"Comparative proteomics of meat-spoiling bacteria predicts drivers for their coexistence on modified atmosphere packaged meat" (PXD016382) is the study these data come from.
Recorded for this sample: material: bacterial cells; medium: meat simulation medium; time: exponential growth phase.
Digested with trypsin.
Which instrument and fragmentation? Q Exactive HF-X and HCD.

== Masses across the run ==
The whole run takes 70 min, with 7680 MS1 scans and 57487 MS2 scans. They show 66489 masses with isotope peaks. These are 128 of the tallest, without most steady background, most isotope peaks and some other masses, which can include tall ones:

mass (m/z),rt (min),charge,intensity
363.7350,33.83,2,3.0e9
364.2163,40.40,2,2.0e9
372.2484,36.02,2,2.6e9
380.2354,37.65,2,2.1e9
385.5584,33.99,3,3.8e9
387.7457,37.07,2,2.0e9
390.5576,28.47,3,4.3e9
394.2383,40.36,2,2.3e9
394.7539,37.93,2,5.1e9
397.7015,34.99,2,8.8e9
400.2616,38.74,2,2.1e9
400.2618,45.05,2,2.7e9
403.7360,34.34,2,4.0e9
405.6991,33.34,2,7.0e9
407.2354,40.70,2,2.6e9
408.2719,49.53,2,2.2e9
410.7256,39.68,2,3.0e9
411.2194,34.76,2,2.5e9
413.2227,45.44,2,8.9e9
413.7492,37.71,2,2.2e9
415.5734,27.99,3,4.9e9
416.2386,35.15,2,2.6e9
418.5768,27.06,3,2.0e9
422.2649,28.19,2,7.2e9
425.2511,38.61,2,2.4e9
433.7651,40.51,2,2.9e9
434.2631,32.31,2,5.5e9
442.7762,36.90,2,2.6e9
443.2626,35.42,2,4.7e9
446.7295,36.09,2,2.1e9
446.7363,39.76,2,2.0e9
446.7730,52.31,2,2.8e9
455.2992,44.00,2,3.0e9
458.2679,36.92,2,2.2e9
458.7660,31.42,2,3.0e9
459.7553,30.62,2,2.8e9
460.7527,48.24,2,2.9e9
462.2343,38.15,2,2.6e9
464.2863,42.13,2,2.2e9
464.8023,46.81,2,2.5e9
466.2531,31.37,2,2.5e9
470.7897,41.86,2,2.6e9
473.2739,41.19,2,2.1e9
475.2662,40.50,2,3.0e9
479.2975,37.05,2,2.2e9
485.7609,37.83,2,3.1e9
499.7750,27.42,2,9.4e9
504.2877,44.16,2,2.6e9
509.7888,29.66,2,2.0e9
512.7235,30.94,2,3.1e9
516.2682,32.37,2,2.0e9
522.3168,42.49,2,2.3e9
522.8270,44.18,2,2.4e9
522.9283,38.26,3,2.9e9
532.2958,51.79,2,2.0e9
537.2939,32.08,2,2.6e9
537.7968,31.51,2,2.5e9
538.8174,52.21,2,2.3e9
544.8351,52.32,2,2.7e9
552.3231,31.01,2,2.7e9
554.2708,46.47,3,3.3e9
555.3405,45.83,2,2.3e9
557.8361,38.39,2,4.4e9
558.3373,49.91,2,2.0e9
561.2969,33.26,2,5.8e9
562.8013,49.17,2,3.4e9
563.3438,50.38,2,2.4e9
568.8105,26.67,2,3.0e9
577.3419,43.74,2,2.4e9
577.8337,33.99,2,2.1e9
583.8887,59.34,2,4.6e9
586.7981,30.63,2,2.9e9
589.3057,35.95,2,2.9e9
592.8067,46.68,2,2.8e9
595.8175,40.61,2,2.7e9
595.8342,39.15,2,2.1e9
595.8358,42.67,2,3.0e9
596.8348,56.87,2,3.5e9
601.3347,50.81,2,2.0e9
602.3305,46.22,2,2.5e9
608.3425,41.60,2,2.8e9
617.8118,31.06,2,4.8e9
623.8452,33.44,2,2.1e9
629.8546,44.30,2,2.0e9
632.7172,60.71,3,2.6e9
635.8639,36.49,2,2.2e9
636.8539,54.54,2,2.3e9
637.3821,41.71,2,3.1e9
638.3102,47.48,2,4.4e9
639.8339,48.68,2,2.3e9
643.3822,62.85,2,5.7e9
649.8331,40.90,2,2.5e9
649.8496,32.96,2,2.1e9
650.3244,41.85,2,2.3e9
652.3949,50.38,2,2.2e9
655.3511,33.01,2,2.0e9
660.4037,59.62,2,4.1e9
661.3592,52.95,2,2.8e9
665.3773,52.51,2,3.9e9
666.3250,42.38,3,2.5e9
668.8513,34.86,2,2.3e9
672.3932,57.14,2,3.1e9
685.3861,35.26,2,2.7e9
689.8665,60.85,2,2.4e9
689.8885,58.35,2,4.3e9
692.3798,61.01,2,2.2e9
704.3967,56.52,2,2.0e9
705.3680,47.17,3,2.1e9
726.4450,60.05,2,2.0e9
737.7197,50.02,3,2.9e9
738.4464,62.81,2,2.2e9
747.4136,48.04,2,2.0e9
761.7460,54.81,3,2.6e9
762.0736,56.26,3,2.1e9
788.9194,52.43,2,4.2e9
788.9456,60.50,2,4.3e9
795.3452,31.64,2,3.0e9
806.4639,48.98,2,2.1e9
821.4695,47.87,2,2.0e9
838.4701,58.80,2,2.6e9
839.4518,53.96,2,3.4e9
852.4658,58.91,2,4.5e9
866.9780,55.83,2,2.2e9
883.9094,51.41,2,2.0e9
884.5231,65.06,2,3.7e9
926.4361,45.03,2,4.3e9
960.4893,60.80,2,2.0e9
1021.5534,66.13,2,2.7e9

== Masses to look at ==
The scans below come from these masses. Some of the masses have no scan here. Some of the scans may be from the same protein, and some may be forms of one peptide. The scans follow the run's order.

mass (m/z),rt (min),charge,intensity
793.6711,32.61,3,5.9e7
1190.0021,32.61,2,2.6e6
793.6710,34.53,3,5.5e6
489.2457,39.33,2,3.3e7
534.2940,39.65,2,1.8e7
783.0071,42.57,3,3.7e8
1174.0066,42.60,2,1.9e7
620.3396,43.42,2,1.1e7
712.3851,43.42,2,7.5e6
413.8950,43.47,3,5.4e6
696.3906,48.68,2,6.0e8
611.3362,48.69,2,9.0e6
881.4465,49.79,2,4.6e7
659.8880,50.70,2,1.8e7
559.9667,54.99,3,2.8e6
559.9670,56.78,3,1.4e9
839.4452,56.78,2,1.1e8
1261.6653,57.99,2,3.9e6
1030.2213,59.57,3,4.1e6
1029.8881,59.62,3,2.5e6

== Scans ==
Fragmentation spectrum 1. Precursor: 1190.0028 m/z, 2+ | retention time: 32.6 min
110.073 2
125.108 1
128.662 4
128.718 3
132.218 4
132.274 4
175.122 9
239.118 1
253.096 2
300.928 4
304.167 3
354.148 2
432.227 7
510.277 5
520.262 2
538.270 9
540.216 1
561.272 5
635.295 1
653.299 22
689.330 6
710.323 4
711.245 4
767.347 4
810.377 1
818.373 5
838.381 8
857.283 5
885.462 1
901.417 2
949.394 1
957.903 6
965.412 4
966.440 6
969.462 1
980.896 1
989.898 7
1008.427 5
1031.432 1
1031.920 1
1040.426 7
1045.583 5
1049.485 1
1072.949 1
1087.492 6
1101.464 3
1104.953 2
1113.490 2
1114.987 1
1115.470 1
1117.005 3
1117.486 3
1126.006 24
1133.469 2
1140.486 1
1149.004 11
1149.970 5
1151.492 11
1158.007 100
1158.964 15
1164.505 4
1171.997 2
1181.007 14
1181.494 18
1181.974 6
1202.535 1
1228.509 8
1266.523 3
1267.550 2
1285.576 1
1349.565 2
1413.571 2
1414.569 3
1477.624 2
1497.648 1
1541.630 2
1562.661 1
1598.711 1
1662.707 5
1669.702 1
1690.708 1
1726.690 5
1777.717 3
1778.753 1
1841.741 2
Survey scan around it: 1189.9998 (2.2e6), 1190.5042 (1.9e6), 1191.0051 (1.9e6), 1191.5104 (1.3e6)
Fragment assignments: 175.122 y(1)+ +R, 304.167 y(2)+ +E, 432.227 y(3)+ +Q, 561.272 y(4)+ +E, 689.330 y(5)+ +Q, 818.373 y(6)+ +E, 965.412 y(7)+ +M[Oxidation], 1151.492 y(8)+ +W, 1266.523 y(9)+ +D, 1413.571 y(10)+ +M[Oxidation], 1541.630 y(11)+ +Q, 1669.702 y(13)+ +GA, 1726.690 y(14)+ +G, 1841.741 y(15)+ +D, 989.898 y(16)++ +H, 1040.426 y(17)++ +T, 1104.953 y(18)++ +E, 538.270 b(5)+, 653.299 b(6)+ +D, 710.323 b(7)+ +G, 767.347 b(8)+ +G, 838.381 b(9)+ +A, 966.440 b(10)+ +Q, 1113.490 b(11)+ +M[Oxidation], 1228.509 b(12)+ +D, 1414.569 b(13)+ +W, 901.417 y(7)-CH4SO+, 1087.492 y(8)-CH4SO+, 1133.469 y(8)-H2O+, 1349.565 y(10)-CH4SO+, 1477.624 y(11)-CH4SO+, 1662.707 y(14)-CH4SO+, 957.903 y(16)-CH4SO++, 980.896 y(16)-H2O++, 1008.427 y(17)-CH4SO++, 1031.432 y(17)-H2O++, 1031.920 y(17)-NH3++, 1072.949 y(18)-CH4SO++, 520.262 b(5)-H2O+, 635.295 b(6)-H2O+, 1049.485 b(11)-CH4SO+, 1164.505 b(12)-CH4SO+, 510.277 a(5)+, 1158.007 precursor-CH4SO++, 1181.007 precursor-H2O++, 1181.494 precursor-NH3++, 354.148 int(THD), 110.073 Imm-H
Assignment: IGETHDGGAQM[Oxidation]DWM[Oxidation]EQEQER (99%)
Protein: Elongation factor G (fusA, A0A1D2JVD7)

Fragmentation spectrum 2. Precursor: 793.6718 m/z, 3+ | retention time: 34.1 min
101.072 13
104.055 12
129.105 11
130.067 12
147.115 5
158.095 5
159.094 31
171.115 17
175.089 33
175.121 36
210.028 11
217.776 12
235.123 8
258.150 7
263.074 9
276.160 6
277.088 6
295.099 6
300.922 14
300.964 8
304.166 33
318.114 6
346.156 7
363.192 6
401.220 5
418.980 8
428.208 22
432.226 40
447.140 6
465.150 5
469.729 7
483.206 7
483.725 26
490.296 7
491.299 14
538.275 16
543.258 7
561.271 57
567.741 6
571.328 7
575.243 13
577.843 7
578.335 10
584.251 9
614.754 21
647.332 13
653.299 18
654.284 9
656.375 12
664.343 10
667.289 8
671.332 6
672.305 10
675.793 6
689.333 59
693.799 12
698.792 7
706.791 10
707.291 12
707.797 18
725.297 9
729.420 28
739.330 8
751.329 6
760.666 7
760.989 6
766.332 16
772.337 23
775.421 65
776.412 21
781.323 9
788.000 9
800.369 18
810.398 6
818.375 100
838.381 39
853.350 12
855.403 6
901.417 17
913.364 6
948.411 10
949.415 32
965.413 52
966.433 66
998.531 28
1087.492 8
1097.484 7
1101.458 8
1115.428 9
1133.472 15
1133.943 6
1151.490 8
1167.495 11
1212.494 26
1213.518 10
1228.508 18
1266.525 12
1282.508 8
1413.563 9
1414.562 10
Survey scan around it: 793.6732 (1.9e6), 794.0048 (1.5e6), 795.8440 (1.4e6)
The same neutral mass as scan 1, in a different charge state. The peaks in common include that scan's y(3)+, y(4)+, y(5)+, y(6)+, y(7)+, y(8)+, y(9)+ and y(10)+.
Fragment assignments: 175.121 y(1)+ +R, 304.166 y(2)+ +E, 432.226 y(3)+ +Q, 561.271 y(4)+ +E, 689.333 y(5)+ +Q, 818.375 y(6)+ +E, 965.413 y(7)+ +M[Oxidation], 483.206 y(7)++, 1151.490 y(8)+ +W, 1266.525 y(9)+ +D, 1413.563 y(10)+ +M[Oxidation], 707.291 y(10)++, 171.115 b(2)+ +IG, 538.275 b(5)+ +ETH, 653.299 b(6)+ +D, 838.381 b(9)+ +GGA, 966.433 b(10)+ +Q, 483.725 b(10)++, 1228.508 b(12)+ +M[Oxidation]D, 614.754 b(12)++, 707.797 b(13)++ +W, 781.323 b(14)++ +M[Oxidation], 158.095 y(1)-NH3+, 543.258 y(4)-H2O+, 672.305 y(5)-NH3+, 800.369 y(6)-H2O+, 901.417 y(7)-CH4SO+, 1087.492 y(8)-CH4SO+, 567.741 y(8)-NH3++, 949.415 b(10)-NH3+, 698.792 b(13)-H2O++, 772.337 precursor-CH4SO+++, 788.000 precursor-NH3+++, 263.074 int(M[Oxidation]D), 277.088 int(M[Oxidation]E), 101.072 Imm-Q, 104.055 Imm-M, 159.094 Imm-W, 1414.562 y(10)+ isotope
Assignment: IGETHDGGAQM[Oxidation]DWM[Oxidation]EQEQER (99%)
Protein: Elongation factor G (fusA, A0A1D2JVD7)

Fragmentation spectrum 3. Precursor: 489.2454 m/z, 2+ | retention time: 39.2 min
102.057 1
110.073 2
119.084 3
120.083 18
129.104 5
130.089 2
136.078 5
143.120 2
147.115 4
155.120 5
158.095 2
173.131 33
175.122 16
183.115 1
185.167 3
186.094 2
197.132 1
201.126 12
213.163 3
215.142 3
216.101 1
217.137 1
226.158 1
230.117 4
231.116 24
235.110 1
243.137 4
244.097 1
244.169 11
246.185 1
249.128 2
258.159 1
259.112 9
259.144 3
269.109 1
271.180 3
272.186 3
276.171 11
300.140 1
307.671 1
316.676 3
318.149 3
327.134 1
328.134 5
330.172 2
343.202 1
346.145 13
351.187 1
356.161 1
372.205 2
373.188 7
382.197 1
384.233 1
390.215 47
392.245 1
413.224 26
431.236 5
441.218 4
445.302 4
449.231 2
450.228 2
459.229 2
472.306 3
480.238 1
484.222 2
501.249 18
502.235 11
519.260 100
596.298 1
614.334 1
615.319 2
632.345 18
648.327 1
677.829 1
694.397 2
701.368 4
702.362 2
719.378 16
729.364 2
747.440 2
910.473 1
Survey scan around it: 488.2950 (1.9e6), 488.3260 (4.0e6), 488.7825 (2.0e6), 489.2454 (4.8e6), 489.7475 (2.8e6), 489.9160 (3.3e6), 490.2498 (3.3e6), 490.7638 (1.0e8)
Fragment assignments: 175.122 y(1)+ +R, 276.171 y(2)+ +T, 390.215 y(3)+ +N, 519.260 y(4)+ +E, 632.345 y(5)+ +L, 316.676 y(5)++, 719.378 y(6)+ +S, 259.112 b(2)+ +[Glu->pyro-Glu]-EF, 346.145 b(3)+ +S, 459.229 b(4)+ +L, 158.095 y(1)-NH3+, 258.159 y(2)-H2O+, 259.144 y(2)-NH3+, 372.205 y(3)-H2O+, 373.188 y(3)-NH3+, 501.249 y(4)-H2O+, 502.235 y(4)-NH3+, 614.334 y(5)-H2O+, 615.319 y(5)-NH3+, 307.671 y(5)-H2O++, 701.368 y(6)-H2O+, 351.187 y(6)-H2O++, 328.134 b(3)-H2O+, 441.218 b(4)-H2O+, 231.116 a(2)+, 318.149 a(3)+, 431.236 a(4)+, 480.238 precursor-H2O++, 173.131 int(SL-CO), 183.115 int(SL-H2O), 201.126 int(SL), 215.142 int(LE-CO), 216.101 int(NT), 235.110 int(FS), 243.137 int(LE), 244.097 int(EN), 330.172 int(SLE), 102.057 Imm-E, 120.083 Imm-F
Assignment: [Glu->pyro-Glu]-EFSLENTR (75%); alternatively another sequence or form (25%)
Protein: Elongation factor G (fusA, A0A1D2JVD7), if the peptide is right

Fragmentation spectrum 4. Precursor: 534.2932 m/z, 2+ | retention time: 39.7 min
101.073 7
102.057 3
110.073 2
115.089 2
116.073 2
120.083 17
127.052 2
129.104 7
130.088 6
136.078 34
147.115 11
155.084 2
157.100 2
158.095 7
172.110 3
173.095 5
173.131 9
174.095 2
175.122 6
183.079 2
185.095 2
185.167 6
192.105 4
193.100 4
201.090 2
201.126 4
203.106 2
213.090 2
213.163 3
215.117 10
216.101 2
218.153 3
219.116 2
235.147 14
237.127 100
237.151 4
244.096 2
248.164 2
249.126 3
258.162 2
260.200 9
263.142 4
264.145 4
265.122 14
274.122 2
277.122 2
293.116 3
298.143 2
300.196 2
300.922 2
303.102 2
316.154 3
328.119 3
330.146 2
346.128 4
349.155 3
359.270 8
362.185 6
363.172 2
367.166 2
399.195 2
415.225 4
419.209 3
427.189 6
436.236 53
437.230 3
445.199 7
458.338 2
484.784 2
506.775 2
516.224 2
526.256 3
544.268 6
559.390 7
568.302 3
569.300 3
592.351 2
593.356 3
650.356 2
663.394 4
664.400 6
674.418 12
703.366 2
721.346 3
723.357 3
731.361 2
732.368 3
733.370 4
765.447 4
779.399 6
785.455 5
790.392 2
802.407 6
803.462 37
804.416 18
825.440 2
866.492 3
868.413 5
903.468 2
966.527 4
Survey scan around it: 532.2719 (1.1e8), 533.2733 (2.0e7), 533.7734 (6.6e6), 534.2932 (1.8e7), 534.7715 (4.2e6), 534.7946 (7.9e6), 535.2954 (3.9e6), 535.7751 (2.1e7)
Fragment assignments: 147.115 y(1)+ +K, 260.200 y(2)+ +L, 359.270 y(3)+ +V, 458.338 y(4)+ +V, 559.390 y(5)+ +T, 674.418 y(6)+ +D, 803.462 y(7)+ +E, 966.527 y(8)+ +Y, 265.122 b(2)+ +TY, 129.104 y(1)-H2O+, 130.088 y(1)-NH3+, 785.455 y(7)-H2O+, 237.127 a(2)+, 298.143 int(DTV-H2O), 300.196 int(TVV), 316.154 int(DTV), 328.119 int(EDT-H2O), 346.128 int(EDT), 415.225 int(DTVV), 445.199 int(EDTV), 102.057 Imm-E, 136.078 Imm-Y
Assignment: TYEDTVVLK (99%)
Protein: ABC transporter ATP-binding protein (potA, A0A1D2K0H1)

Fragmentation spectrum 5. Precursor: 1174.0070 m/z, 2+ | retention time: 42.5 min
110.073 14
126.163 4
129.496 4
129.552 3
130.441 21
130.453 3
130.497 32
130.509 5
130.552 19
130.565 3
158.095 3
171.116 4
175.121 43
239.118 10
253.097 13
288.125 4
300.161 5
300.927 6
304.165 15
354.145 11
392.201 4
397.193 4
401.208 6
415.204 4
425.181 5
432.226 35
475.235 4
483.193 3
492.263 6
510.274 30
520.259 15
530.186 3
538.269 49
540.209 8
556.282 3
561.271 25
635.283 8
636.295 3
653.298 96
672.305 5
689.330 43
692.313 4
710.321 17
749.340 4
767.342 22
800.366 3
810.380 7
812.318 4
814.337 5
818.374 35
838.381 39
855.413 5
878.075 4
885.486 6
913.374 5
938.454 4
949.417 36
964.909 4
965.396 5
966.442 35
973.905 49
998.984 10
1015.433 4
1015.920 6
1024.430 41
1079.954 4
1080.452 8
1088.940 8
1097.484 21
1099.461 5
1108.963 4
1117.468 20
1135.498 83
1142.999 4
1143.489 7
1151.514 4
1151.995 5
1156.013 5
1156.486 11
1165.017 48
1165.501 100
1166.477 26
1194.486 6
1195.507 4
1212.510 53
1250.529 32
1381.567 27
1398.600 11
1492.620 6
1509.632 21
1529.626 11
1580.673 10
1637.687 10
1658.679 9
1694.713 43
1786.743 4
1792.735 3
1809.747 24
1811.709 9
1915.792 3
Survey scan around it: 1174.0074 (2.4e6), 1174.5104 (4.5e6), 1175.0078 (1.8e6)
Compared with scan 1, this peptide measures about 31.99 Da lighter. Recurring here: that scan's b(9)+, b(10)+, y(1)+, y(2)+, y(3)+, y(4)+, y(5)+ and y(6)+. Moved by the same mass: that scan's y(10)+ to 1381.567, y(11)+ to 1509.632, y(13)+ to 1637.687, y(14)+ to 1694.713, y(15)+ to 1809.747.
Fragment assignments: 175.121 y(1)+ +R, 304.165 y(2)+ +E, 432.226 y(3)+ +Q, 561.271 y(4)+ +E, 689.330 y(5)+ +Q, 818.374 y(6)+ +E, 949.417 y(7)+ +M, 1135.498 y(8)+ +W, 1250.529 y(9)+ +D, 1381.567 y(10)+ +M, 1509.632 y(11)+ +Q, 1580.673 y(12)+ +A, 1637.687 y(13)+ +G, 1694.713 y(14)+ +G, 1809.747 y(15)+ +D, 973.905 y(16)++ +H, 1024.430 y(17)++ +T, 1117.468 y(19)++ +GE, 171.116 b(2)+ +IG, 300.161 b(3)+ +E, 401.208 b(4)+ +T, 538.269 b(5)+ +H, 653.298 b(6)+ +D, 710.321 b(7)+ +G, 767.342 b(8)+ +G, 838.381 b(9)+ +A, 966.442 b(10)+ +Q, 1097.484 b(11)+ +M, 1212.510 b(12)+ +D, 1398.600 b(13)+ +W, 1529.626 b(14)+ +M, 1658.679 b(15)+ +E, 1786.743 b(16)+ +Q, 1915.792 b(17)+ +E, 158.095 y(1)-NH3+, 415.204 y(3)-NH3+, 672.305 y(5)-NH3+, 800.366 y(6)-H2O+, 965.396 y(16)-NH3++, 1015.433 y(17)-H2O++, 1015.920 y(17)-NH3++, 1079.954 y(18)-H2O++, 520.259 b(5)-H2O+, 635.283 b(6)-H2O+, 692.313 b(7)-H2O+, 1080.452 b(11)-NH3+, 510.274 a(5)+, 810.380 a(9)+, 1165.501 precursor-NH3++, 239.118 int(TH), 253.097 int(HD), 288.125 int(GET), 354.145 int(THD), 425.181 int(GETH), 483.193 int(ETHD), 110.073 Imm-H
Assignment: IGETHDGGAQMDWMEQEQER (99%)
Protein: Elongation factor G (fusA, A0A1D2JVD7)

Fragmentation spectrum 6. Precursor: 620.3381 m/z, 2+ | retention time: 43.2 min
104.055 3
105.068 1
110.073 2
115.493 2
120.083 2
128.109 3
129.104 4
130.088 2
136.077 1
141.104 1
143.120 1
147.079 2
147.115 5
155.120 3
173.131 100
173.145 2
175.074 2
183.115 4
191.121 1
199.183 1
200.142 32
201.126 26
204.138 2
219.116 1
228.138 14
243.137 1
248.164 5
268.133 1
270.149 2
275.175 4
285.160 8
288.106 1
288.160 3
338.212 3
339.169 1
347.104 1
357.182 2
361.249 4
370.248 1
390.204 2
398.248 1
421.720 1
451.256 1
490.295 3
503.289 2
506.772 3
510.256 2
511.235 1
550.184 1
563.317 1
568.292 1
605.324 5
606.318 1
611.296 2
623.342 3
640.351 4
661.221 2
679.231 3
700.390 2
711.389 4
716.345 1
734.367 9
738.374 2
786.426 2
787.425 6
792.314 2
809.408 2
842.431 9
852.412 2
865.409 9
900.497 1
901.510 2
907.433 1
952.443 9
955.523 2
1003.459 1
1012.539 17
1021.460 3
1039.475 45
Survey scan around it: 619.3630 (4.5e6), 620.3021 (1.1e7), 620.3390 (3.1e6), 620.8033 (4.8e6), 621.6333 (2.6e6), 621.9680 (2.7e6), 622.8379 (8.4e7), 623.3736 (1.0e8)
Fragment assignments: 147.115 y(1)+ +K, 204.138 y(2)+ +G, 275.175 y(3)+ +A, 390.204 y(4)+ +D, 503.289 y(5)+ +I, 640.351 y(6)+ +H, 711.389 y(7)+ +A, 842.431 y(8)+ +M, 421.720 y(8)++, 955.523 y(9)+ +I, 1012.539 y(10)+ +G, 506.772 y(10)++, 563.317 y(11)++ +I, 228.138 b(2)+ +NI, 285.160 b(3)+ +G, 398.248 b(4)+ +I, 129.104 y(1)-H2O+, 130.088 y(1)-NH3+, 268.133 b(3)-NH3+, 510.256 b(10)-NH3++, 200.142 a(2)+, 370.248 a(4)+, 357.182 int(IDAG), 104.055 Imm-M, 110.073 Imm-H
Assignment: NIGIMAHIDAGK (99%)
Protein: Elongation factor G (fusA, A0A1D2JVD7)
Another precursor seems to contribute: SISSMEDEITK [z=2] - 201.126 b(2)+, 248.164 y(2)+, 288.160 b(3)+, 361.249 y(3)+, 490.295 y(4)+, 605.324 y(5)+, 734.367 y(6)+, 865.409 y(7)+, 952.443 y(8)+, 1039.475 y(9)+

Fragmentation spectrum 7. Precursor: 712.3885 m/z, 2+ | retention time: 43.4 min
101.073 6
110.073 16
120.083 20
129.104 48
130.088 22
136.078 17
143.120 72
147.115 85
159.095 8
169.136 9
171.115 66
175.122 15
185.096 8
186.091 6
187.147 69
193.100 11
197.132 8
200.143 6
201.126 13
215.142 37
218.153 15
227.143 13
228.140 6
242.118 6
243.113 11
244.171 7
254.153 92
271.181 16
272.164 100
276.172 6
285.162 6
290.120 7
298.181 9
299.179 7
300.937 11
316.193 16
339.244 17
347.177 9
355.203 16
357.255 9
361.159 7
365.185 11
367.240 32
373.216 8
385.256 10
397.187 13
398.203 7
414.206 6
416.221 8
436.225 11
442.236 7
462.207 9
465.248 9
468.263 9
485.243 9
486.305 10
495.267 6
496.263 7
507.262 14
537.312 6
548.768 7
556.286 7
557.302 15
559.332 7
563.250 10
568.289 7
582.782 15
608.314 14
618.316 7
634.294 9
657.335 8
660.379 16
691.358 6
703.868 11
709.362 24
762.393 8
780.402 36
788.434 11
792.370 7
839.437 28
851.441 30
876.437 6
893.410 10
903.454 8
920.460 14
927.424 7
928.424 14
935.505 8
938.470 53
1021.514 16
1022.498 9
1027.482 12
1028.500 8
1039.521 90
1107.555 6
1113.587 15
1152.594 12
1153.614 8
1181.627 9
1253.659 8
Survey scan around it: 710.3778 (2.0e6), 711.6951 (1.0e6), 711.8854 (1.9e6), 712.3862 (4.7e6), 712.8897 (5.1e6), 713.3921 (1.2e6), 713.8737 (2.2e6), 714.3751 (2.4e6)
Fragment assignments: 147.115 y(1)+ +K, 365.185 y(2)+ +W[Dioxidation], 436.225 y(3)+ +A, 507.262 y(4)+ +A, 608.314 y(5)+ +T, 709.362 y(6)+ +T, 780.402 y(7)+ +A, 851.441 y(8)+ +A, 938.470 y(9)+ +S, 1039.521 y(10)+ +T, 1152.594 y(11)+ +I, 1253.659 y(12)+ +T, 171.115 b(2)+ +GI, 272.164 b(3)+ +T, 129.104 y(1)-H2O+, 130.088 y(1)-NH3+, 347.177 y(2)-H2O+, 691.358 y(6)-H2O+, 762.393 y(7)-H2O+, 920.460 y(9)-H2O+, 1021.514 y(10)-H2O+, 1022.498 y(10)-NH3+, 568.289 y(11)-NH3++, 254.153 b(3)-H2O+, 367.240 b(4)-H2O+, 143.120 a(2)+, 244.171 a(3)+, 703.868 precursor-NH3++, 187.147 int(IT-CO), 197.132 int(IT-H2O), 215.142 int(IT), 290.120 int(AW[Dioxidation]), 298.181 int(TIT-H2O), 316.193 int(TIT), 373.216 int(ITSA), 462.207 int(TAAW[Dioxidation]), 159.095 Imm-W
Assignment: GITITSAATTAAW[Dioxidation]K (90%)
Protein: Elongation factor G (fusA, A0A1D2JVD7)

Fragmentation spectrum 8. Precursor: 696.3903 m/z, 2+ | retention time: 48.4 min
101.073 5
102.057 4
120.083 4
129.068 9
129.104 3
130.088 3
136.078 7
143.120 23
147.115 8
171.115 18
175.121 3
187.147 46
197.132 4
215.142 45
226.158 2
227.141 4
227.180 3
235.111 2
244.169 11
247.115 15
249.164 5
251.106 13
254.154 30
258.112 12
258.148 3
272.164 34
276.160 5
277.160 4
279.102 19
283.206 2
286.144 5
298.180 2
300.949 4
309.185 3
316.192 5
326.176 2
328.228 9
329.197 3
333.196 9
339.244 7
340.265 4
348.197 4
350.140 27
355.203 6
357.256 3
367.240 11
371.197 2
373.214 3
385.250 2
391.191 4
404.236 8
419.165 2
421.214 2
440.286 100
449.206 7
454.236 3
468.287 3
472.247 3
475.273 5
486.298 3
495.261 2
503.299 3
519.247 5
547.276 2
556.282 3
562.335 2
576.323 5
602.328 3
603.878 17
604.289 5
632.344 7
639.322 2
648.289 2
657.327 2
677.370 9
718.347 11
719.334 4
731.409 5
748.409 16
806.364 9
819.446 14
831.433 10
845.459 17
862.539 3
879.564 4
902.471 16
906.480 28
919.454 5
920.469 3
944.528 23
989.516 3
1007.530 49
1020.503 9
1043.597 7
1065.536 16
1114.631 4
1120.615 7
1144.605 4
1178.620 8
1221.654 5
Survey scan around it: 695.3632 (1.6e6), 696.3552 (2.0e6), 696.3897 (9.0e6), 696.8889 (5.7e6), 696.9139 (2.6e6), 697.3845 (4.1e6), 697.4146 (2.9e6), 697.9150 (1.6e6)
Relative to scan 7, the neutral mass is about 32.00 Da lighter. Recurring here: that scan's b(2)+, b(3)+ and y(1)+. Shifted by that mass: scan 7's y(2)+ to 333.196, y(3)+ to 404.236, y(4)+ to 475.273, y(5)+ to 576.323, y(6)+ to 677.370.
Fragment assignments: 147.115 y(1)+ +K, 333.196 y(2)+ +W, 404.236 y(3)+ +A, 475.273 y(4)+ +A, 576.323 y(5)+ +T, 677.370 y(6)+ +T, 748.409 y(7)+ +A, 819.446 y(8)+ +A, 906.480 y(9)+ +S, 1007.530 y(10)+ +T, 1120.615 y(11)+ +I, 1221.654 y(12)+ +T, 171.115 b(2)+ +GI, 272.164 b(3)+ +T, 385.250 b(4)+ +I, 486.298 b(5)+ +T, 129.104 y(1)-H2O+, 130.088 y(1)-NH3+, 989.516 y(10)-H2O+, 495.261 y(10)-H2O++, 602.328 y(12)-H2O++, 254.154 b(3)-H2O+, 367.240 b(4)-H2O+, 468.287 b(5)-H2O+, 143.120 a(2)+, 244.169 a(3)+, 357.256 a(4)+, 298.180 int(TIT-H2O), 316.192 int(TIT), 328.228 int(ITI), 373.214 int(ITSA)
Assignment: GITITSAATTAAWK (99%)
Protein: Elongation factor G (fusA, A0A1D2JVD7)
Another precursor seems to contribute: GAEITISAEGADEK [z=2] - 129.068 b(2)+, 258.112 b(3)+, 276.160 y(2)+, 371.197 b(4)+, 391.191 y(3)+, 472.247 b(5)+, 519.247 y(5)+, 648.289 y(6)+, 719.334 y(7)+, 806.364 y(8)+, 919.454 y(9)+, 1020.503 y(10)+

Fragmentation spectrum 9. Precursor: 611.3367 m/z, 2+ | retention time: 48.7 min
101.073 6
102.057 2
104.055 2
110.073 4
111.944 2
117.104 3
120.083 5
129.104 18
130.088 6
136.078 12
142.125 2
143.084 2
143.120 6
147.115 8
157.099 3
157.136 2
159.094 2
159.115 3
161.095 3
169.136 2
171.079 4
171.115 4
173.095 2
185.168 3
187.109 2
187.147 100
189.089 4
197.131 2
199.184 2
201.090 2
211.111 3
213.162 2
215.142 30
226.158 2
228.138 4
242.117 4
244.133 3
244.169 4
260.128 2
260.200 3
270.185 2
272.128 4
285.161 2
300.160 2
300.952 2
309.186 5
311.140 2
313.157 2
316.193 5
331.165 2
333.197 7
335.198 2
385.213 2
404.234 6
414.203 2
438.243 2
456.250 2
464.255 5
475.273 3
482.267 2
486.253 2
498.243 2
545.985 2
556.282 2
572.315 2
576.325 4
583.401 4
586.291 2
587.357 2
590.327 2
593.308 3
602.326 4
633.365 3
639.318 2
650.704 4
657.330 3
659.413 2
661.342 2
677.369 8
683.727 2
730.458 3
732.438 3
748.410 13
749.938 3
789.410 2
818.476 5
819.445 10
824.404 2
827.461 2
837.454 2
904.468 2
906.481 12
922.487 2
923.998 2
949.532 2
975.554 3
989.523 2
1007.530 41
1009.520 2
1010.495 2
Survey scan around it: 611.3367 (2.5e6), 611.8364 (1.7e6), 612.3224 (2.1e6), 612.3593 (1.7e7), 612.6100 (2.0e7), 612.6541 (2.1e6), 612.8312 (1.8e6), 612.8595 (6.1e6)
Against scan 8, the neutral mass is about 170.11 Da lighter. Shared peaks include that scan's y(3)+, y(4)+, y(5)+, y(6)+, y(7)+, y(8)+, y(9)+ and y(10)+. Shifted by that mass: scan 8's b(4)+ to 215.142 (b(2)+ here), b(5)+ to 316.193 (b(3)+ here).
Fragment assignments: 147.115 y(1)+ +K, 333.197 y(2)+ +W, 404.234 y(3)+ +A, 475.273 y(4)+ +A, 576.325 y(5)+ +T, 677.369 y(6)+ +T, 748.410 y(7)+ +A, 819.445 y(8)+ +A, 906.481 y(9)+ +S, 1007.530 y(10)+ +T, 215.142 b(2)+ +TI, 316.193 b(3)+ +T, 129.104 y(1)-H2O+, 130.088 y(1)-NH3+, 989.523 y(10)-H2O+, 197.131 b(2)-H2O+, 385.213 b(4)-H2O+, 456.250 b(5)-H2O+, 187.147 a(2)+, 602.326 precursor-H2O++, 143.084 int(AA), 161.095 int(TS-CO), 171.079 int(TS-H2O), 173.095 int(AT), 189.089 int(TS), 242.117 int(TSA-H2O), 244.133 int(AAT), 260.128 int(TSA), 331.165 int(TSAA), 159.094 Imm-W
Assignment: TITSAATTAAWK (99%)
Protein: Elongation factor G (fusA, A0A1D2JVD7)

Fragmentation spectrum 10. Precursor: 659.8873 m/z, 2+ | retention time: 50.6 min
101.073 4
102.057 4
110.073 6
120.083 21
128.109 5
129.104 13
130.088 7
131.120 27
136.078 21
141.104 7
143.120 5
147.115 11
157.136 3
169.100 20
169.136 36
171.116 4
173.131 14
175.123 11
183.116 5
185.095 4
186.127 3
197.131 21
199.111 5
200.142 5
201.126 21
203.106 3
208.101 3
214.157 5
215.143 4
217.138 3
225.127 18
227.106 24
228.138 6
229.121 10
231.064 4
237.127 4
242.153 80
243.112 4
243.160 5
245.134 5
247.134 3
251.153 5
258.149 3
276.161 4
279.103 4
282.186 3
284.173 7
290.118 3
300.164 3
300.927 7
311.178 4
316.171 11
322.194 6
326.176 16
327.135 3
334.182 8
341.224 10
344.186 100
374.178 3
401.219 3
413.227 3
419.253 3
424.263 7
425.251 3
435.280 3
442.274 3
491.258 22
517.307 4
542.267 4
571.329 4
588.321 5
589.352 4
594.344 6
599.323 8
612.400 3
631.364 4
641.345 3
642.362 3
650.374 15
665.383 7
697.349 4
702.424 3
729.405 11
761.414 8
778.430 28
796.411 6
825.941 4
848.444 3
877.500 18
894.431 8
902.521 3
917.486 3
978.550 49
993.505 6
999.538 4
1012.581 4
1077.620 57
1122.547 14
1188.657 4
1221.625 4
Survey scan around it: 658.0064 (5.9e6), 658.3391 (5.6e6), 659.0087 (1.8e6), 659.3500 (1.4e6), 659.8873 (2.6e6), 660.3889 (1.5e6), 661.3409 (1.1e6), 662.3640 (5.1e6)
Fragment assignments: 175.123 y(1)+ +R, 322.194 y(2)+ +F, 435.280 y(3)+ +L, 650.374 y(5)+ +SQ, 778.430 y(6)+ +Q, 877.500 y(7)+ +V, 978.550 y(8)+ +T, 1077.620 y(9)+ +V, 242.153 b(2)+ +LQ, 341.224 b(3)+ +V, 442.274 b(4)+ +T, 761.414 y(6)-NH3+, 1188.657 y(10)-NH3+, 594.344 y(10)-H2O++, 225.127 b(2)-NH3+, 424.263 b(4)-H2O+, 425.251 b(4)-NH3+, 214.157 a(2)+, 101.073 Imm-Q, 120.083 Imm-F
Assignment: LQVTVQSQLFR (99%)
Protein: ABC transporter ATP-binding protein (potA, A0A1D2K0H1)
Another precursor seems to contribute: HLPDSFVIAGNVGTPEAVR [z=3] - 251.153 b(2)+, 571.329 y(5)+, 729.405 y(7)+, 796.411 b(7)+, 999.538 y(10)+

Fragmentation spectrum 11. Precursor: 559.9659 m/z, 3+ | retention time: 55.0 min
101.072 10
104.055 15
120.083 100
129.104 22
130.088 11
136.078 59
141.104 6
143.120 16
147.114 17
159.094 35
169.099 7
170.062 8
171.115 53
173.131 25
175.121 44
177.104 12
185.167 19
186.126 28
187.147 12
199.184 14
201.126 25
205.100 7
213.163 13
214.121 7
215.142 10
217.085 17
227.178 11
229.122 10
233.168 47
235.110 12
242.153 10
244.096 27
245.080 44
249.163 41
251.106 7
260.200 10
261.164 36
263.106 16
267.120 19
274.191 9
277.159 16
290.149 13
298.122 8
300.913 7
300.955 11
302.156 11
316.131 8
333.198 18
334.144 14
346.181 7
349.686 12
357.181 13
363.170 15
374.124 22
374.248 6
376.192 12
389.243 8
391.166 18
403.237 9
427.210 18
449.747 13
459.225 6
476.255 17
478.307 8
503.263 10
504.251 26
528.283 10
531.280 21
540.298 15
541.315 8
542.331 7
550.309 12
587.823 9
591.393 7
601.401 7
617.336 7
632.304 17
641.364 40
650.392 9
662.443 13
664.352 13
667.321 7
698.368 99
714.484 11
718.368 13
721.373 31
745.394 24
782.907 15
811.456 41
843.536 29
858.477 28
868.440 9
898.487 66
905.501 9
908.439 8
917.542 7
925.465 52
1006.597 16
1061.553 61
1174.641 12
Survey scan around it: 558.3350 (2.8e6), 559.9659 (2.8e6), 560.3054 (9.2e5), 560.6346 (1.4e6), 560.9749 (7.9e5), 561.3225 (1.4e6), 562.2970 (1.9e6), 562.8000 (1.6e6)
Fragment assignments: 175.121 y(1)+ +R, 290.149 y(2)+ +D, 427.210 y(3)+ +H, 540.298 y(4)+ +L, 698.368 y(6)+ +GT, 349.686 y(6)++, 811.456 y(7)+ +L, 898.487 y(8)+ +S, 449.747 y(8)++, 1061.553 y(9)+ +Y, 531.280 y(9)++, 1174.641 y(10)+ +L, 587.823 y(10)++, 503.263 y(13)+++ +ADF, 782.907 y(14)++ +G, 171.115 b(2)+ +IG, 242.153 b(3)+ +A, 357.181 b(4)+ +D, 504.251 b(5)+ +F, 617.336 b(6)+ +L, 205.100 y(3)-H2O++, 745.394 y(13)-H2O++, 143.120 a(2)+, 476.255 a(5)+, 244.096 int(GAD), 334.144 int(ADF), 376.192 int(DFL), 391.166 int(GADF), 120.083 Imm-F, 136.078 Imm-Y
Assignment: IGADFLYSLGTLHDR (99%)
Protein: Elongation factor G (fusA, A0A1D2JVD7)
Another precursor seems to contribute: GDKVQLIGFGNFEVR [z=3] - 274.191 y(2)+, 403.237 y(3)+, 528.283 b(5)+, 550.309 y(4)+, 664.352 y(5)+, 721.373 y(6)+, 868.440 y(7)+, 925.465 y(8)+

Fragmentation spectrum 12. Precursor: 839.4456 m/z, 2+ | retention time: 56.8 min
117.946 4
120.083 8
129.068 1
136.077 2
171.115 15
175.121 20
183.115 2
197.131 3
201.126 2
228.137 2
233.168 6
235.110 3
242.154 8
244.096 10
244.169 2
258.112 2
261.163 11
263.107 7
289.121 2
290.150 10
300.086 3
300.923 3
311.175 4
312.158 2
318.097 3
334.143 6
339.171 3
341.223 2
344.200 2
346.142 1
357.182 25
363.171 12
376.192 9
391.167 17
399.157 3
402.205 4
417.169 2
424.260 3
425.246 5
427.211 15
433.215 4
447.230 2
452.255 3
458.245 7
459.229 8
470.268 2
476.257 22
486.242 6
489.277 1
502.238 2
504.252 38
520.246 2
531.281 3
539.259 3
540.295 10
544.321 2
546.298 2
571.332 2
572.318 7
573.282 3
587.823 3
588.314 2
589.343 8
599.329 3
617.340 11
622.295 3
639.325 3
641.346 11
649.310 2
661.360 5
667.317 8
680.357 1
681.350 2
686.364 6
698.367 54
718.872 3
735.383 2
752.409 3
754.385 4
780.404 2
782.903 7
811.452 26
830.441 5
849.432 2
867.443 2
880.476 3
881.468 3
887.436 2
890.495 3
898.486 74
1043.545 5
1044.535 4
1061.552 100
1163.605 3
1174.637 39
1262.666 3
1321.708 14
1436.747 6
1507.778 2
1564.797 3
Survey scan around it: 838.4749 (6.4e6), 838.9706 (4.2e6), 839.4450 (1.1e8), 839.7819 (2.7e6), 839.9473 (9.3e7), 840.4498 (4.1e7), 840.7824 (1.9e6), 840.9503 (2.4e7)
Same neutral mass as scan 11, at another charge, but 2 min later. Shared peaks include scan 11's y(6)+, y(7)+, y(8)+, y(9)+, y(9)++, y(10)+, y(10)++ and y(14)++.
Fragment assignments: 175.121 y(1)+ +R, 290.150 y(2)+ +D, 427.211 y(3)+ +H, 540.295 y(4)+ +L, 641.346 y(5)+ +T, 698.367 y(6)+ +G, 811.452 y(7)+ +L, 898.486 y(8)+ +S, 1061.552 y(9)+ +Y, 531.281 y(9)++, 1174.637 y(10)+ +L, 587.823 y(10)++, 1321.708 y(11)+ +F, 661.360 y(11)++, 1436.747 y(12)+ +D, 718.872 y(12)++, 1507.778 y(13)+ +A, 754.385 y(13)++, 1564.797 y(14)+ +G, 782.903 y(14)++, 171.115 b(2)+ +IG, 242.154 b(3)+ +A, 357.182 b(4)+ +D, 504.252 b(5)+ +F, 617.340 b(6)+ +L, 780.404 b(7)+ +Y, 867.443 b(8)+ +S, 680.357 y(6)-H2O+, 880.476 y(8)-H2O+, 881.468 y(8)-NH3+, 1043.545 y(9)-H2O+, 1044.535 y(9)-NH3+, 339.171 b(4)-H2O+, 486.242 b(5)-H2O+, 599.329 b(6)-H2O+, 849.432 b(8)-H2O+, 476.257 a(5)+, 589.343 a(6)+, 752.409 a(7)+, 830.441 precursor-H2O++, 129.068 int(GA), 183.115 int(SL-H2O), 201.126 int(SL), 233.168 int(FL-CO), 235.110 int(DF-CO), 244.096 int(GAD), 261.163 int(FL), 263.107 int(DF), 334.143 int(ADF), 376.192 int(DFL), 391.167 int(GADF), 447.230 int(ADFL), 539.259 int(DFLY), 120.083 Imm-F, 136.077 Imm-Y
Assignment: IGADFLYSLGTLHDR (99%)
Protein: Elongation factor G (fusA, A0A1D2JVD7)
Another precursor seems to contribute: DDSVVTGDPMSIAFPK [z=2] - 244.169 y(2)+, 318.097 b(3)+, 417.169 b(4)+, 890.495 y(8)+, 1262.666 y(12)+

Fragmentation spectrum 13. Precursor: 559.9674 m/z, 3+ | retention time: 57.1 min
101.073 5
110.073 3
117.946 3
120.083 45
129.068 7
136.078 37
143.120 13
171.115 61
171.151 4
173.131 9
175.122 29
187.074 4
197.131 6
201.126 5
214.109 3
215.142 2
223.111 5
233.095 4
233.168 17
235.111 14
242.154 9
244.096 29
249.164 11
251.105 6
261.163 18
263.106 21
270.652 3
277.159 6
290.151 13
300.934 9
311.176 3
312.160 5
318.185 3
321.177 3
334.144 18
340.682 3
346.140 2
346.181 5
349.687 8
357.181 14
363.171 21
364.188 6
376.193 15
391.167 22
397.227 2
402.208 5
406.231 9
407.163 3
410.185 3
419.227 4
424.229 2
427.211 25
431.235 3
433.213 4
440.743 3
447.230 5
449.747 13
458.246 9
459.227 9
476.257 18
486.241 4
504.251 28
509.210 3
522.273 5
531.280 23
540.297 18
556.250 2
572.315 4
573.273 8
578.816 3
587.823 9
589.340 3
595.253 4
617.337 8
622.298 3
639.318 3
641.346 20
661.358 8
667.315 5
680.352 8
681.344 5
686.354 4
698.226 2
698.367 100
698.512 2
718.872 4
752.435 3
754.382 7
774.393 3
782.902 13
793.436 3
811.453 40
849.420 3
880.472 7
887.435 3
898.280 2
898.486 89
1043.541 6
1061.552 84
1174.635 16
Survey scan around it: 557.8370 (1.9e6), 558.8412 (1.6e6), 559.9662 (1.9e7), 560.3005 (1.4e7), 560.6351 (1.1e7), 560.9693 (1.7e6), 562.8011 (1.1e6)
Same neutral mass as scan 12, at another charge and at about the same time. The peaks in common include scan 12's y(8)+, y(9)+, y(9)++, y(10)+, y(10)++, y(11)++, y(12)++ and y(14)++.
Fragment assignments: 175.122 y(1)+ +R, 290.151 y(2)+ +D, 427.211 y(3)+ +H, 214.109 y(3)++, 540.297 y(4)+ +L, 270.652 y(4)++, 641.346 y(5)+ +T, 321.177 y(5)++, 698.367 y(6)+ +G, 349.687 y(6)++, 811.453 y(7)+ +L, 406.231 y(7)++, 898.486 y(8)+ +S, 449.747 y(8)++, 1061.552 y(9)+ +Y, 531.280 y(9)++, 1174.635 y(10)+ +L, 587.823 y(10)++, 661.358 y(11)++ +F, 718.872 y(12)++ +D, 782.902 y(14)++ +GA, 171.115 b(2)+ +IG, 242.154 b(3)+ +A, 357.181 b(4)+ +D, 504.251 b(5)+ +F, 617.337 b(6)+ +L, 410.185 y(3)-NH3+, 680.352 y(6)-H2O+, 681.344 y(6)-NH3+, 340.682 y(6)-H2O++, 793.436 y(7)-H2O+, 397.227 y(7)-H2O++, 880.472 y(8)-H2O+, 440.743 y(8)-H2O++, 1043.541 y(9)-H2O+, 522.273 y(9)-H2O++, 578.816 y(10)-H2O++, 774.393 y(14)-NH3++, 486.241 b(5)-H2O+, 849.420 b(8)-H2O+, 143.120 a(2)+, 476.257 a(5)+, 589.340 a(6)+, 101.073 int(GA-CO), 129.068 int(GA), 173.131 int(SL-CO), 187.074 int(AD), 197.131 int(TL-H2O), 201.126 int(SL), 215.142 int(TL), 223.111 int(YS-CO), 233.095 int(YS-H2O), 233.168 int(FL-CO), 235.111 int(DF-CO), 244.096 int(GAD), 249.164 int(LY-CO), 251.105 int(YS), 261.163 int(FL), 263.106 int(DF), 277.159 int(LY), 334.144 int(ADF), 376.193 int(DFL), 391.167 int(GADF), 424.229 int(FLY), 447.230 int(ADFL), 110.073 Imm-H, 120.083 Imm-F, 136.078 Imm-Y
Assignment: IGADFLYSLGTLHDR (99%)
Protein: Elongation factor G (fusA, A0A1D2JVD7)

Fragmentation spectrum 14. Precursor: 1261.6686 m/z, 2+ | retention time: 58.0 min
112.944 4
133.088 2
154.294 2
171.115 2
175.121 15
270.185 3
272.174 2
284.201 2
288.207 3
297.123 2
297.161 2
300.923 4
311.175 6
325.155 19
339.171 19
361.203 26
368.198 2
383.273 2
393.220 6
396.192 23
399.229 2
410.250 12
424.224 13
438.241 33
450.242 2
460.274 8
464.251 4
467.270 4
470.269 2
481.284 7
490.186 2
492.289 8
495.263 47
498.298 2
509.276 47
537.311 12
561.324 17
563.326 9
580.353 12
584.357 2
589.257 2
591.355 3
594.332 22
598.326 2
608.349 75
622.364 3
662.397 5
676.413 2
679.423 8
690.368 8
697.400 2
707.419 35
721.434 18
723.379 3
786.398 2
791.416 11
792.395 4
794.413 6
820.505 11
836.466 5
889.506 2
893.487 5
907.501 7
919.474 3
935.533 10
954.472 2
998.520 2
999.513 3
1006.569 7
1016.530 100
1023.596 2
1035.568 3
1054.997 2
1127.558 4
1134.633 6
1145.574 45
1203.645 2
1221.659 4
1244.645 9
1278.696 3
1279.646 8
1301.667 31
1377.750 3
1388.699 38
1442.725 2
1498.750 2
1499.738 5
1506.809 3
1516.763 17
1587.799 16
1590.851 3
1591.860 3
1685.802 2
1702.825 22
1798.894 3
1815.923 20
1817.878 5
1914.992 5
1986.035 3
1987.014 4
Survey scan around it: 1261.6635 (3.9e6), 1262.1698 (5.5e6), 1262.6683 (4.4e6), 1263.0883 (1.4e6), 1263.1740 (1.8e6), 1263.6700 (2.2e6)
Fragment assignments: 175.121 y(1)+ +R, 361.203 y(2)+ +W, 460.274 y(3)+ +V, 561.324 y(4)+ +T, 690.368 y(5)+ +E, 791.416 y(6)+ +T, 919.474 y(7)+ +Q, 1016.530 y(8)+ +P, 1145.574 y(9)+ +E, 1244.645 y(10)+ +V, 1301.667 y(11)+ +G, 1388.699 y(12)+ +S, 1516.763 y(13)+ +Q, 1587.799 y(14)+ +A, 1702.825 y(15)+ +D, 1815.923 y(16)+ +L, 1914.992 y(17)+ +V, 1986.035 y(18)+ +A, 438.241 b(5)+, 537.311 b(6)+ +V, 608.349 b(7)+ +A, 707.419 b(8)+ +V, 820.505 b(9)+ +L, 935.533 b(10)+ +D, 1006.569 b(11)+ +A, 1134.633 b(12)+ +Q, 1221.659 b(13)+ +S, 1278.696 b(14)+ +G, 1377.750 b(15)+ +V, 1506.809 b(16)+ +E, 998.520 y(8)-H2O+, 1127.558 y(9)-H2O+, 1498.750 y(13)-H2O+, 1499.738 y(13)-NH3+, 1685.802 y(15)-NH3+, 1798.894 y(16)-NH3+, 1203.645 b(13)-H2O+, 580.353 a(7)+, 679.423 a(8)+, 171.115 int(AV), 270.185 int(VAV), 284.201 int(AVL), 325.155 int(D[Dehydrated]GAV), 339.171 int(LD[Dehydrated]GA), 383.273 int(VAVL), 399.229 int(AVLD)
Assignment: VLD[Dehydrated]GAVAVLDAQSGVEPQTETVWR (85%); alternatively another sequence or form (15%)
Protein: Elongation factor G (fusA, A0A1D2JVD7)

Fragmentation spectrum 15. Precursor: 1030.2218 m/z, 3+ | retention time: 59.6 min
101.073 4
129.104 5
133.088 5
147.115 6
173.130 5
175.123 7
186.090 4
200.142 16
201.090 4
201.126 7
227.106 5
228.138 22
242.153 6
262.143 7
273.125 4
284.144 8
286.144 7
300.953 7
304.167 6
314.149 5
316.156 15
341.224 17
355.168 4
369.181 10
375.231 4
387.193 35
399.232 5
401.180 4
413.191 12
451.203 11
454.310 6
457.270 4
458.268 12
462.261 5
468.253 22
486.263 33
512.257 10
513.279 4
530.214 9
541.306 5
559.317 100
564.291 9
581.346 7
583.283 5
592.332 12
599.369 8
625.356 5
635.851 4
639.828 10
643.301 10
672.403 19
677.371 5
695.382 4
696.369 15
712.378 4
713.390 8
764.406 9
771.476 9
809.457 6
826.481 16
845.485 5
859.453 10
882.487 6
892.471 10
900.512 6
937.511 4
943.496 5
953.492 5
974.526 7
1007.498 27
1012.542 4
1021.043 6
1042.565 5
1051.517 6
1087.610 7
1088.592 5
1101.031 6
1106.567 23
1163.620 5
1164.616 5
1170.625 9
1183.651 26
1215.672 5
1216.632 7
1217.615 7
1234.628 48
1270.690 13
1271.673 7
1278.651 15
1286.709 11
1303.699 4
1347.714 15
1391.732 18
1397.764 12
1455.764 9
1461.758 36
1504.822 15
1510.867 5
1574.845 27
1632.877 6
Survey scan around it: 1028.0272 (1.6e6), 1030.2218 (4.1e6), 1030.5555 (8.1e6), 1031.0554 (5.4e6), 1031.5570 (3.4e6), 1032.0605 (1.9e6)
Fragment assignments: 147.115 y(1)+ +K, 262.143 y(2)+ +D, 375.231 y(3)+ +L, 462.261 y(4)+ +S, 559.317 y(5)+ +P, 672.403 y(6)+ +I, 771.476 y(7)+ +V, 900.512 y(8)+ +E, 1183.651 y(10)+ +PW, 592.332 y(10)++, 1270.690 y(11)+ +S, 635.851 y(11)++, 1455.764 y(13)+ +GQ, 228.138 b(2)+ +NI, 341.224 b(3)+ +I, 454.310 b(4)+ +I, 1163.620 b(10)+, 1278.651 b(11)+ +D, 639.828 b(11)++, 1391.732 b(12)+ +L, 696.369 b(12)++, 1504.822 b(13)+ +I, 1632.877 b(14)+ +Q, 129.104 y(1)-H2O+, 541.306 y(5)-H2O+, 200.142 a(2)+, 273.125 int(GQS), 314.149 int(QGQ), 316.156 int(SLD), 401.180 int(QGQS), 413.191 int(PWE), 512.257 int(PWEV), 101.073 Imm-Q, 1164.616 b(10)+ isotope
Assignment: NIIIVQHTDEDLIQGQSPWEVIPSLDK isolated at M+1 (98%)
Protein: Cysteine hydrolase (CNY62_12760, A0A1D2L5H9)

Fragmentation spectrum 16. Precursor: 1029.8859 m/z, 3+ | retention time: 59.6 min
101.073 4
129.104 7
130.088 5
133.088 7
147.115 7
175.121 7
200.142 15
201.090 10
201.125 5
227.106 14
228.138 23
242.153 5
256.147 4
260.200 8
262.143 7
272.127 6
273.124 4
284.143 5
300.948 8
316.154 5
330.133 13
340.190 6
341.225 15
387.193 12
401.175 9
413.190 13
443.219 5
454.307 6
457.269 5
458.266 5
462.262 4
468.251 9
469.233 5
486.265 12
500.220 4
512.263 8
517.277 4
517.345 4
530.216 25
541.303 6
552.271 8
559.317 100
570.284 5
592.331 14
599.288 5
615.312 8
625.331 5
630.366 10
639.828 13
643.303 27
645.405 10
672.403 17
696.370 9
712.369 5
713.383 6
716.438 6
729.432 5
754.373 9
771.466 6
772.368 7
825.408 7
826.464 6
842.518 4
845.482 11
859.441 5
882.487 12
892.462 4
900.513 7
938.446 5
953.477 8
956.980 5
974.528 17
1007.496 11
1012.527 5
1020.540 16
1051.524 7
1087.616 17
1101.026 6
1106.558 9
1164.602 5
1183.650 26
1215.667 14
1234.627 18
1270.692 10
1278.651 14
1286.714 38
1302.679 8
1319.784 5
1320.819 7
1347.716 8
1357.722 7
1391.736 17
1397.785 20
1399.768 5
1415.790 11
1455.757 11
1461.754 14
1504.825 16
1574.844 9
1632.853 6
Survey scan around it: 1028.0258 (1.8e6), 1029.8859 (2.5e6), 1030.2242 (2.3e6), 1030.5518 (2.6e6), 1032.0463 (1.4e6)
Fragment assignments: 147.115 y(1)+ +K, 262.143 y(2)+ +D, 462.262 y(4)+ +SL, 559.317 y(5)+ +P, 672.403 y(6)+ +I, 771.466 y(7)+ +V, 900.513 y(8)+ +E, 1183.650 y(10)+ +PW, 592.331 y(10)++, 1270.692 y(11)+ +S, 1455.757 y(13)+ +GQ, 228.138 b(2)+ +NI, 341.225 b(3)+ +I, 454.307 b(4)+ +I, 1278.651 b(11)+, 639.828 b(11)++, 1391.736 b(12)+ +L, 696.370 b(12)++, 1504.825 b(13)+ +I, 129.104 y(1)-H2O+, 130.088 y(1)-NH3+, 541.303 y(5)-H2O+, 200.142 a(2)+, 273.124 int(GQS), 413.190 int(PWE), 500.220 int(SPWE), 101.073 Imm-Q
Assignment: NIIIVQHTDEDLIQGQSPWEVIPSLDK (99%)
Protein: Cysteine hydrolase (CNY62_12760, A0A1D2L5H9)
Another precursor seems to contribute: SLDAVINIQVDQSLLM[Oxidation]ER [z=2] - 175.121 y(1)+, 201.125 b(2)+, 316.154 b(3)+, 387.193 b(4)+, 486.265 b(5)+, 892.462 y(7)+, 1007.496 y(8)+, 1106.558 y(9)+, 1234.627 y(10)+, 1347.716 y(11)+, 1461.754 y(12)+, 1574.844 y(13)+

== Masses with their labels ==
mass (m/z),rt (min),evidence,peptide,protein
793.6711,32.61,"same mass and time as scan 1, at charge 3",IGETHDGGAQM[Oxidation]DWM[Oxidation]EQEQER,fusA
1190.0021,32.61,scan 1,IGETHDGGAQM[Oxidation]DWM[Oxidation]EQEQER,fusA
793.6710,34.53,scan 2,IGETHDGGAQM[Oxidation]DWM[Oxidation]EQEQER,fusA
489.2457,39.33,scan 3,[Glu->pyro-Glu]-EFSLENTR (uncertain),"fusA, if the peptide is right"
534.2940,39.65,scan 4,TYEDTVVLK,potA
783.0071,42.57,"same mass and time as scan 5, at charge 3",IGETHDGGAQMDWMEQEQER,fusA
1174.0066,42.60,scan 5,IGETHDGGAQMDWMEQEQER,fusA
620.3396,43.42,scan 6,NIGIMAHIDAGK,fusA
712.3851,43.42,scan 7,GITITSAATTAAW[Dioxidation]K,fusA
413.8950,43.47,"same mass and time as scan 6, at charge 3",NIGIMAHIDAGK,fusA
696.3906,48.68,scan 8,GITITSAATTAAWK,fusA
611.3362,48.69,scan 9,TITSAATTAAWK,fusA
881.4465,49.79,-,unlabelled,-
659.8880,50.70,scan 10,LQVTVQSQLFR,potA
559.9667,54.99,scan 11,IGADFLYSLGTLHDR,fusA
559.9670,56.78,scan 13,IGADFLYSLGTLHDR,fusA
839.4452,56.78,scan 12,IGADFLYSLGTLHDR,fusA
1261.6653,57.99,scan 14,VLD[Dehydrated]GAVAVLDAQSGVEPQTETVWR,fusA
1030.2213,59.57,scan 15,NIIIVQHTDEDLIQGQSPWEVIPSLDK isolated at M+1,Cysteine hydrolase (A0A1D2L5H9)
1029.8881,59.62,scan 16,NIIIVQHTDEDLIQGQSPWEVIPSLDK,Cysteine hydrolase (A0A1D2L5H9)

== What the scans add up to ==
- Scans 1, 2, 5, 6, 7, 8, 9, 11, 12, 13 and 14: 6 peptides of Elongation factor G (fusA, A0A1D2JVD7). These scans cover residues 12-23, 40-73, 98-121 and 140-154 of its 691 residues. Scan 3 may belong here too.
- Scans 4 and 10: 2 peptides of ABC transporter ATP-binding protein (potA, A0A1D2K0H1). These scans cover residues 14-22 and 291-301 of its 362 residues.